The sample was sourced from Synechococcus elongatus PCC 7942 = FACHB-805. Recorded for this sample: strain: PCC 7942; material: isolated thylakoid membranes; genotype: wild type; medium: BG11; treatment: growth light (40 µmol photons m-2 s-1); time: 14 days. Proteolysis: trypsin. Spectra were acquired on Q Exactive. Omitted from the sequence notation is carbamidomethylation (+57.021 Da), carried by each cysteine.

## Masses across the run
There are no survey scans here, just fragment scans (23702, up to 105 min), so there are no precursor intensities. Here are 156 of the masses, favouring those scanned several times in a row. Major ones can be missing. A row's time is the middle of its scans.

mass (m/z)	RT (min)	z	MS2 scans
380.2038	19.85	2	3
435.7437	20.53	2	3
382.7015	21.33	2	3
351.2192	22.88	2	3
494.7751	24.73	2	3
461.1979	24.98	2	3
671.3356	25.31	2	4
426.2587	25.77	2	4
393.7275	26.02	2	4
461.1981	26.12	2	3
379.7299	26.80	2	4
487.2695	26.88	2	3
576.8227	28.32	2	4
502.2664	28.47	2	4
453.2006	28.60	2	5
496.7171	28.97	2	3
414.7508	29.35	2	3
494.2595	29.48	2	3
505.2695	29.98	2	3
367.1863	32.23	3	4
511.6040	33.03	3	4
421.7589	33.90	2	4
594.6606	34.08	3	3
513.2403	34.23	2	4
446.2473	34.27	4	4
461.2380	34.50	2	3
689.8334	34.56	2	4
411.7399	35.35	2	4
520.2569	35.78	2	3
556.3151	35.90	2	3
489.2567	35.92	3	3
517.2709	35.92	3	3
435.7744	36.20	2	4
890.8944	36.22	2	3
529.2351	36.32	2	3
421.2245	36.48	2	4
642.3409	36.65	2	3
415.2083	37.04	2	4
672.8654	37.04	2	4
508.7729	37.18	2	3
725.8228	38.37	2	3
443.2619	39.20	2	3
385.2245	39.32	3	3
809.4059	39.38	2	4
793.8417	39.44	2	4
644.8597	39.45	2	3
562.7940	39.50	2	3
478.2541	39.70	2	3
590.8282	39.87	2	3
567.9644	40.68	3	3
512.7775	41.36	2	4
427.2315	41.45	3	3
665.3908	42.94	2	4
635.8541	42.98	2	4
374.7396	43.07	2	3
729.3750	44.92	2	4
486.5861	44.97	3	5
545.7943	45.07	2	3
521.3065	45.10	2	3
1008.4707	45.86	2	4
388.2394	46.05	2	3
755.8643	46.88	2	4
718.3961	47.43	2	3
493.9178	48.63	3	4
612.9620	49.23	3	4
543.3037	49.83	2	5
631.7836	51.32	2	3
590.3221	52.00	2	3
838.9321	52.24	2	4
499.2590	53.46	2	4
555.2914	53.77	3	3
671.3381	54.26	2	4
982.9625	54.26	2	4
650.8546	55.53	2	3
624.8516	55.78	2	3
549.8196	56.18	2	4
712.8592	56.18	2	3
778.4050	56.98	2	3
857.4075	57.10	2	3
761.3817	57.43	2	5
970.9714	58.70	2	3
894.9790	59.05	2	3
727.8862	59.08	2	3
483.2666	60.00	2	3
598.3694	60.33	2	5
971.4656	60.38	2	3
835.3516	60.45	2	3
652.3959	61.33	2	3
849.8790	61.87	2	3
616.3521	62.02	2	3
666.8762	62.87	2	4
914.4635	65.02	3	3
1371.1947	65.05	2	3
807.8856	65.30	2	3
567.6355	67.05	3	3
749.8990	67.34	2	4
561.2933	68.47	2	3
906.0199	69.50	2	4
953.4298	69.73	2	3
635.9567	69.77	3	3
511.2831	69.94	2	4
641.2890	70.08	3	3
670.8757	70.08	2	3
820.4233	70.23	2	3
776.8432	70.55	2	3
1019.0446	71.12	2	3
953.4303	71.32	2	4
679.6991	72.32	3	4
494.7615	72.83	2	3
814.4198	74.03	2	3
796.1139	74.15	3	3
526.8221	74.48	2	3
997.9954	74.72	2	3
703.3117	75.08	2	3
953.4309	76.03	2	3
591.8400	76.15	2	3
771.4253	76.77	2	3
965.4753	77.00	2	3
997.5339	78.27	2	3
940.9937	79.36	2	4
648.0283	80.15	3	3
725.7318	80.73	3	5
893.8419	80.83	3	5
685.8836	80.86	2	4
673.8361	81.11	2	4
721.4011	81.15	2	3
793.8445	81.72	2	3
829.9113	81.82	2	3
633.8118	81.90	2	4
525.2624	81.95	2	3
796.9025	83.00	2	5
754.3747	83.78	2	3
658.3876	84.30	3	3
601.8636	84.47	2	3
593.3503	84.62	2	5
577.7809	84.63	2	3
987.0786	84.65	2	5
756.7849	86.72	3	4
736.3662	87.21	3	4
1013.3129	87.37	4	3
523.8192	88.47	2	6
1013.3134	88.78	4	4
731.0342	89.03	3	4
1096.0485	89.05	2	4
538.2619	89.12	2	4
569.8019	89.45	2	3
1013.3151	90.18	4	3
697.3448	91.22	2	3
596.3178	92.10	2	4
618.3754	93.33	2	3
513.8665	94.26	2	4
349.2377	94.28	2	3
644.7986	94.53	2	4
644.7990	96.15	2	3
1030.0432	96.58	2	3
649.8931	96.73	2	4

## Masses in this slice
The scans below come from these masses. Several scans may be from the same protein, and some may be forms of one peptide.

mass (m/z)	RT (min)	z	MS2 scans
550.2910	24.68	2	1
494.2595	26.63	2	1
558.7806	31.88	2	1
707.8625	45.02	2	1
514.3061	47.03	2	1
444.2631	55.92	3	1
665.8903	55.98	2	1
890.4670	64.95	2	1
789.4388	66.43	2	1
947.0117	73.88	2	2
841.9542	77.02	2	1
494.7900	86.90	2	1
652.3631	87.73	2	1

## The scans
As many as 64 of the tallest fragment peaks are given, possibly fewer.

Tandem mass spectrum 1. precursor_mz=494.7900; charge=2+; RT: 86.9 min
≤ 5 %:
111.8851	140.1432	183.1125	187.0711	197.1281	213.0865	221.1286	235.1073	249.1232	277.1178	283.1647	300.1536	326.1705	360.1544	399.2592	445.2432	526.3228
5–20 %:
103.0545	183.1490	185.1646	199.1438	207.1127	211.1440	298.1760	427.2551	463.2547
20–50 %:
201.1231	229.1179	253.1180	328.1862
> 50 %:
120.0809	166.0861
Marked peaks:
166.0861 y1+ +F
253.1180 y2+ +S
463.2547 y4+ +PI
229.1179 b2+ +DL
328.1862 b3+ +V
427.2551 b4+ +V
526.3228 b5+ +V
235.1073 y2-H2O+
445.2432 y4-H2O+
201.1231 a2+
399.2592 a4+
183.1490 internal-PI-CO
197.1281 internal-VP
199.1438 internal-VV
211.1440 internal-PI
298.1760 internal-PIS
120.0809 imm. F
Possible identities: {"DLVVVPISF": "99%"}

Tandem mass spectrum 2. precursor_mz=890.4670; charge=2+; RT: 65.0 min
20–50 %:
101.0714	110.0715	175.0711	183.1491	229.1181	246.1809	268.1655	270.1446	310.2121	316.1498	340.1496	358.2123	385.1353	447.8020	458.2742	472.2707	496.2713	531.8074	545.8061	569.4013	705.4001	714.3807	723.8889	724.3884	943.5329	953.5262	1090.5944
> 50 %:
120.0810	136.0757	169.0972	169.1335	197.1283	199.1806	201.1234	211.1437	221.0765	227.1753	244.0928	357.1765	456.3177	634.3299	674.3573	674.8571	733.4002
Marked peaks:
221.0765 y2+ +SD
197.1283 b2+ +VP
268.1655 b3+ +A
733.4002 b7+
943.5329 b9+ +PL
472.2707 b9++
1090.5944 b10+ +F
545.8061 b10++
723.8889 b13++ +IQD
316.1498 y3-H2O+
169.1335 a2+
705.4001 a7+
357.1765 internal-IQD
358.2123 internal-PLF
634.3299 internal-PALNTH
714.3807 internal-PLFIQD
101.0714 imm. Q
110.0715 imm. H
120.0810 imm. F
724.3884 b13++ isotope
Possible identities: {"VPALNTHPLFIQDLSD": "85%", "something else": "15%"}

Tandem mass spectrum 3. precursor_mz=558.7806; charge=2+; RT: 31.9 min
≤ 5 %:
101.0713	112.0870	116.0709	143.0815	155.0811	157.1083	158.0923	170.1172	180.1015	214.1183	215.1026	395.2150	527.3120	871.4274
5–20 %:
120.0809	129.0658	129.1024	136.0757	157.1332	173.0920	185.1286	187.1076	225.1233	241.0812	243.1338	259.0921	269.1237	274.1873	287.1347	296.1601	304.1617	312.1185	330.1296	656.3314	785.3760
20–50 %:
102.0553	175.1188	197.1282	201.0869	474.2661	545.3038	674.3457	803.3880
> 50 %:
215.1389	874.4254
Marked peaks:
175.1188 y1+ +R
304.1617 y2+ +E
474.2661 y4+ +GI
545.3038 y5+ +A
674.3457 y6+ +E
803.3880 y7+ +E
874.4254 y8+ +A
243.1338 b2+ +EI
157.1083 y1-H2O+
158.0923 y1-NH3+
287.1347 y2-NH3+
656.3314 y6-H2O+
785.3760 y7-H2O+
225.1233 b2-H2O+
296.1601 b3-H2O+
102.0553 a1+
215.1389 a2+
101.0713 internal-AG-CO
129.0658 internal-AG
157.1332 internal-IA-CO
173.0920 internal-AE-CO
185.1286 internal-IA
201.0869 internal-AE
241.0812 internal-EE-H2O
259.0921 internal-EE
312.1185 internal-AEE-H2O
330.1296 internal-AEE
112.0870 imm. R-NH3
Possible identities: {"EIAEEAGIER": "99%"}

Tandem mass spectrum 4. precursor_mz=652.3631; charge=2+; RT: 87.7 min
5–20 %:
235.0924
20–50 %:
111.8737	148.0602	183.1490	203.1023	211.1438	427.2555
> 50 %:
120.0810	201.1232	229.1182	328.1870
Against scan 1, this peptide measures about 315.15 Da heavier. Recurring here: that scan's b2+, b3+ and b4+.
Marked peaks:
148.0602 y1+ +E
235.0924 y2+ +S
229.1182 b2+ +DL
328.1870 b3+ +V
427.2555 b4+ +V
201.1232 a2+
183.1490 internal-PI-CO
211.1438 internal-PI
120.0810 imm. F
Possible identities: {"DLVVVPISFVSE": "85%", "something else": "15%"}

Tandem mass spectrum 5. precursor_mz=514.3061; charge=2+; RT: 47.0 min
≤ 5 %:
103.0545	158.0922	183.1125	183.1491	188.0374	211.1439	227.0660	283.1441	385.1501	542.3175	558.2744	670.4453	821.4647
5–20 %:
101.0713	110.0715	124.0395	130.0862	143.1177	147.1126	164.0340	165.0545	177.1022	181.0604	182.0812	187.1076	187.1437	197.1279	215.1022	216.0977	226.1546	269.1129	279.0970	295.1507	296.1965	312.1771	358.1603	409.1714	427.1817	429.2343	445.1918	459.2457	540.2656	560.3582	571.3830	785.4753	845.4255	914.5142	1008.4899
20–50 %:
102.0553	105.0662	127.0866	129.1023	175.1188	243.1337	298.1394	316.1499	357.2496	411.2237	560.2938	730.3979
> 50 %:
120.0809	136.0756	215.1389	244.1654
Marked peaks:
147.1126 y1+ +K
244.1654 y2+ +P
357.2496 y3+ +L
571.3830 y5+ +TL
670.4453 y6+ +V
785.4753 y7+ +D
914.5142 y8+ +E
243.1337 b2+ +LE
358.1603 b3+ +D
558.2744 b5+ +VT
129.1023 y1-H2O+
130.0862 y1-NH3+
226.1546 y2-H2O+
540.2656 b5-H2O+
215.1389 a2+
298.1394 internal-DVT-H2O
316.1499 internal-DVT
429.2343 internal-DVTL
445.1918 internal-EDVT
102.0553 imm. E
Possible identities: {"LEDVTLLPK": "99%"}

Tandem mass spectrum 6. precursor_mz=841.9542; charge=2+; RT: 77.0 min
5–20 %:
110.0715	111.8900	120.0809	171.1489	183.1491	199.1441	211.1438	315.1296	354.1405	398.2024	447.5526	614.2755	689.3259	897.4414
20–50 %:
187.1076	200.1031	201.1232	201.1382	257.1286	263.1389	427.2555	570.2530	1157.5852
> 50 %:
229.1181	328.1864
Against scan 4, this peptide measures about 379.18 Da heavier. Shared peaks include scan 4's b2+, b3+ and b4+. Shifted by that mass: scan 4's y2+ to 614.2755 (y5+ here).
Marked peaks:
398.2024 y3+ +HIE
614.2755 y5+ +SE
1157.5852 y10+
229.1181 b2+ +DL
328.1864 b3+ +V
427.2555 b4+ +V
201.1232 a2+
171.1489 internal-VV-CO
183.1491 internal-PI-CO
187.1076 internal-VS
199.1441 internal-VV
211.1438 internal-PI
354.1405 internal-SEH
110.0715 imm. H
120.0809 imm. F
Possible identities: {"DLVVVPISFVSEHIE": "90%"}

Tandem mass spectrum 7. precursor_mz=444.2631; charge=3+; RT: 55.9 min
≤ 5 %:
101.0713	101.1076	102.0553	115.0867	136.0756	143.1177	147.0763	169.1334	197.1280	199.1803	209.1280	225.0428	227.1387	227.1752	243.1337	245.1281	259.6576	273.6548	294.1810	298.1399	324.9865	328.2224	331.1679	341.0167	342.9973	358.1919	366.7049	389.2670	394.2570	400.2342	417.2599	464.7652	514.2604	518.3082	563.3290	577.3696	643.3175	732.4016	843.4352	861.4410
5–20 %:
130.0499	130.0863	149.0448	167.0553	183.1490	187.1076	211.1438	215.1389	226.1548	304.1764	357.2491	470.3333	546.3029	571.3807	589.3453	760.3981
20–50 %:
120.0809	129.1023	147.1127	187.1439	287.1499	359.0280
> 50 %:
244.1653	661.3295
Against scan 5, this peptide measures about 303.17 Da heavier. The peaks in common include scan 5's y1+, y2+, y3+ and y5+. Moved by the same mass: that scan's b2+ to 546.3029 (b4+ here), b3+ to 661.3295 (b5+ here), b5+ to 861.4410 (b7+ here).
Marked peaks:
147.1127 y1+ +K
244.1653 y2+ +P
357.2491 y3+ +L
470.3333 y4+ +L
571.3807 y5+ +T
304.1764 b2+ +FR
417.2599 b3+ +L
546.3029 b4+ +E
273.6548 b4++
661.3295 b5+ +D
331.1679 b5++
760.3981 b6+ +V
861.4410 b7+ +T
129.1023 y1-H2O+
130.0863 y1-NH3+
226.1548 y2-H2O+
227.1387 y2-NH3+
287.1499 b2-NH3+
400.2342 b3-NH3+
643.3175 b5-H2O+
843.4352 b7-H2O+
389.2670 a3+
518.3082 a4+
732.4016 a6+
183.1490 internal-LP-CO
187.1439 internal-TL-CO
197.1280 internal-TL-H2O
199.1803 internal-LL-CO
211.1438 internal-LP
215.1389 internal-TL
227.1752 internal-LL
243.1337 internal-LE
328.2224 internal-TLL
514.2604 internal-RLED
101.1076 imm. K
102.0553 imm. E
120.0809 imm. F
Possible identities: {"FRLEDVTLLPK": "99%"}

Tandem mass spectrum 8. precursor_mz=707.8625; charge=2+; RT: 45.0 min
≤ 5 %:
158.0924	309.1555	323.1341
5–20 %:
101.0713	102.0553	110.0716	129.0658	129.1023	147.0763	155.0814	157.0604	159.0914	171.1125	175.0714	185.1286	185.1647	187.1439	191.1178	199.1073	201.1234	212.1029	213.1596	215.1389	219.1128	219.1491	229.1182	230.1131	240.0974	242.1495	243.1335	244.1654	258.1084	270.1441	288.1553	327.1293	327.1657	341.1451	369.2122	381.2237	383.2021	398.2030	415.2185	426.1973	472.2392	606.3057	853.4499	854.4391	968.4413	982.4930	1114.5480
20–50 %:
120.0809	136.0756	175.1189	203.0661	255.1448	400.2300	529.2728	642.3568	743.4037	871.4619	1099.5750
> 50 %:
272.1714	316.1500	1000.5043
Marked peaks:
175.1189 y1+ +R
272.1714 y2+ +P
400.2300 y3+ +Q
529.2728 y4+ +E
642.3568 y5+ +L
743.4037 y6+ +T
871.4619 y7+ +Q
1000.5043 y8+ +E
1099.5750 y9+ +V
203.0661 b2+ +SD
316.1500 b3+ +L
415.2185 b4+ +V
158.0924 y1-NH3+
255.1448 y2-NH3+
383.2021 y3-NH3+
853.4499 y7-H2O+
854.4391 y7-NH3+
982.4930 y8-H2O+
175.0714 a2+
288.1553 a3+
185.1647 internal-LV-CO
187.1439 internal-TL-CO
201.1234 internal-DL-CO
212.1029 internal-QT-H2O
213.1596 internal-LV
215.1389 internal-TL
229.1182 internal-DL
230.1131 internal-QT
240.0974 internal-EQ-H2O
243.1335 internal-LE
258.1084 internal-EQ
472.2392 internal-EQTL
101.0713 imm. Q
102.0553 imm. E
Possible identities: {"SDLVEQTLEQPR": "99%"}

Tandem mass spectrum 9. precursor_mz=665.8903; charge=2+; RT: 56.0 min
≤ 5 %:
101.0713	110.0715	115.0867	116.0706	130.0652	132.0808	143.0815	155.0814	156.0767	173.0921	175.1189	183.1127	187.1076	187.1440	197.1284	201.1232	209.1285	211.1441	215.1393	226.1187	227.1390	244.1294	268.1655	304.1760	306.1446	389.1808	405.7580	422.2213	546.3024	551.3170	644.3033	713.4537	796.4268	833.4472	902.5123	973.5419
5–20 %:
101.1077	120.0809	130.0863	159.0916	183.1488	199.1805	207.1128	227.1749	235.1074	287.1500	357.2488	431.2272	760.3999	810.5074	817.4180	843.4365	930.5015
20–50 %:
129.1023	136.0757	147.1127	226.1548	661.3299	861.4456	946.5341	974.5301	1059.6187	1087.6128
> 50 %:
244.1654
Same neutral mass as scan 7, in a different charge state and at about the same time. Shared peaks include that scan's b2+, b4+, b5+, b6+, b7+, y1+, y2+ and y3+.
Marked peaks:
147.1127 y1+ +K
244.1654 y2+ +P
357.2488 y3+ +L
304.1760 b2+ +FR
546.3024 b4+ +LE
661.3299 b5+ +D
760.3999 b6+ +V
861.4456 b7+ +T
431.2272 b7++
974.5301 b8+ +L
1087.6128 b9+ +L
129.1023 y1-H2O+
130.0863 y1-NH3+
226.1548 y2-H2O+
227.1390 y2-NH3+
287.1500 b2-NH3+
644.3033 b5-NH3+
843.4365 b7-H2O+
422.2213 b7-H2O++
833.4472 a7+
946.5341 a8+
1059.6187 a9+
183.1127 internal-VT-H2O
183.1488 internal-LP-CO
187.1440 internal-TL-CO
197.1284 internal-TL-H2O
199.1805 internal-LL-CO
201.1232 internal-VT
211.1441 internal-LP
215.1393 internal-TL
227.1749 internal-LL
101.1077 imm. K
120.0809 imm. F
Possible identities: {"FRLEDVTLLPK": "99%"}

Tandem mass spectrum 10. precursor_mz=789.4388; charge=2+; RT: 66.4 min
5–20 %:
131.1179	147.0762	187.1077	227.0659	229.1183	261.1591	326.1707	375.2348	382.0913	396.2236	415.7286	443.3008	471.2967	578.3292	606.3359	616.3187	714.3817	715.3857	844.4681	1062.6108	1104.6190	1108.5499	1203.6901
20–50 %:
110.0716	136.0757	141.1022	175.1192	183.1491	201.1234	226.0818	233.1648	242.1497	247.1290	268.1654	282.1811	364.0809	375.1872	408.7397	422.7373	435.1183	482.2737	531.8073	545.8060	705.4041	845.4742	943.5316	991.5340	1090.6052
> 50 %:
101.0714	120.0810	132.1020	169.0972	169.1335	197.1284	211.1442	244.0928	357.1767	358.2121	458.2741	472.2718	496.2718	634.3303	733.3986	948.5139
Relative to scan 2, the neutral mass is about 202.06 Da lighter. Shared peaks include scan 2's b2+, b3+, b7+, b9+, b9++, b10+ and b10++.
Marked peaks:
132.1020 y1+ +L
247.1290 y2+ +D
375.1872 y3+ +Q
845.4742 y7+
197.1284 b2+ +VP
268.1654 b3+ +A
733.3986 b7+
415.7286 b8++ +P
943.5316 b9+ +L
472.2718 b9++
1090.6052 b10+ +F
545.8060 b10++
1203.6901 b11+ +I
229.1183 y2-H2O+
357.1767 y3-H2O+
578.3292 b6-H2O+
715.3857 b7-H2O+
169.1335 a2+
705.4041 a7+
1062.6108 a10+
282.1811 internal-PAL
358.2121 internal-PLF
396.2236 internal-PALN
471.2967 internal-PLFI
634.3303 internal-PALNTH
714.3817 internal-PLFIQD
101.0714 imm. Q
110.0716 imm. H
120.0810 imm. F
Possible identities: {"VPALNTHPLFIQDL": "99%"}

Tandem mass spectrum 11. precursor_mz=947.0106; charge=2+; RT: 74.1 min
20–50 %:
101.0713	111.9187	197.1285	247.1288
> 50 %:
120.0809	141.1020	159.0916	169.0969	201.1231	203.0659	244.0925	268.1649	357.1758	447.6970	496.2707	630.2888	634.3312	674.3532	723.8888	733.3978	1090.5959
Relative to scan 2, the neutral mass is about 113.09 Da heavier. The peaks in common include that scan's b2+, b3+, b7+, b10+ and b13++.
Marked peaks:
247.1288 y2+ +DL
197.1285 b2+ +VP
268.1649 b3+ +A
733.3978 b7+
1090.5959 b10+ +PLF
723.8888 b13++ +IQD
357.1758 internal-IQD
634.3312 internal-PALNTH
101.0713 imm. Q
120.0809 imm. F
Possible identities: {"VPALNTHPLFIQDLSDL": "90%"}

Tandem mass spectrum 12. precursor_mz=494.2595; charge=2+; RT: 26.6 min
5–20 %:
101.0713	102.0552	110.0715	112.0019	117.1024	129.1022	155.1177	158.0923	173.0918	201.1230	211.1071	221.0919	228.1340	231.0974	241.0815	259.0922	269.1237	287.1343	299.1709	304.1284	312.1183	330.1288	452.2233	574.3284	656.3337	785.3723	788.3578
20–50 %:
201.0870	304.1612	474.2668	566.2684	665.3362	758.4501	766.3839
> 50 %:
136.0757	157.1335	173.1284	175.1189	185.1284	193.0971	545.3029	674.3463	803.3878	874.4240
Relative to scan 3, the neutral mass is about 129.04 Da lighter. Shared peaks include that scan's y1+, y2+, y4+, y5+, y6+, y7+ and y8+.
Marked peaks:
175.1189 y1+ +R
304.1612 y2+ +E
474.2668 y4+ +GI
545.3029 y5+ +A
674.3463 y6+ +E
803.3878 y7+ +E
874.4240 y8+ +A
185.1284 b2+ +IA
158.0923 y1-NH3+
287.1343 y2-NH3+
656.3337 y6-H2O+
785.3723 y7-H2O+
157.1335 a2+
173.0918 internal-AE-CO
201.0870 internal-AE
231.0974 internal-EE-CO
241.0815 internal-EE-H2O
259.0922 internal-EE
312.1183 internal-AEE-H2O
330.1288 internal-AEE
102.0552 imm. E
Possible identities: {"IAEEAGIER": "99%"}

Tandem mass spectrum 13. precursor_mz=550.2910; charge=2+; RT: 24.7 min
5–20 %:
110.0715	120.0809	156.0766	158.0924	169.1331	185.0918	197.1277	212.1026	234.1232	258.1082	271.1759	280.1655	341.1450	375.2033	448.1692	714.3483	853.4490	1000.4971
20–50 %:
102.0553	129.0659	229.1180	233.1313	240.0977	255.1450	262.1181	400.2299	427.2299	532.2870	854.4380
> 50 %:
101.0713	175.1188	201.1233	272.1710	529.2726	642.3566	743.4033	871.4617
Relative to scan 8, the neutral mass is about 315.14 Da lighter. Recurring here: scan 8's y1+, y2+, y3+, y4+, y5+, y6+, y7+ and y8+.
Marked peaks:
175.1188 y1+ +R
272.1710 y2+ +P
400.2299 y3+ +Q
529.2726 y4+ +E
642.3566 y5+ +L
743.4033 y6+ +T
871.4617 y7+ +Q
1000.4971 y8+ +E
229.1180 b2+ +VE
158.0924 y1-NH3+
255.1450 y2-NH3+
853.4490 y7-H2O+
854.4380 y7-NH3+
427.2299 y7-H2O++
201.1233 a2+
240.0977 internal-EQ-H2O
258.1082 internal-EQ
101.0713 imm. Q
102.0553 imm. E
Possible identities: {"VEQTLEQPR": "99%"}

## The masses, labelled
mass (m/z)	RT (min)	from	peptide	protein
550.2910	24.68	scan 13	VEQTLEQPR	hemH
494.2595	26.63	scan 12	IAEEAGIER	hemH
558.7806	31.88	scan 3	EIAEEAGIER	hemH
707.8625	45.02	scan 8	SDLVEQTLEQPR	hemH
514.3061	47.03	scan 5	LEDVTLLPK	hemH
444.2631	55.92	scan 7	FRLEDVTLLPK	hemH
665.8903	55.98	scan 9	FRLEDVTLLPK	hemH
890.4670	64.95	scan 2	VPALNTHPLFIQDLSD	hemH
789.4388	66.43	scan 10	VPALNTHPLFIQDL	hemH
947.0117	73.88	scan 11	VPALNTHPLFIQDLSDL	hemH
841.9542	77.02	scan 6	DLVVVPISFVSEHIE	hemH
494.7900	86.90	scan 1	DLVVVPISF	hemH
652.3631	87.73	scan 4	DLVVVPISFVSE	hemH

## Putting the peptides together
- Scans 1, 2, 3, 4, 5, 6, 7, 8, 9, 10, 11, 12 and 13: 12 peptides of Ferrochelatase (hemH, Q31S00). These scans cover residues 263-277, 288-297 and 301-337 of its 387 residues.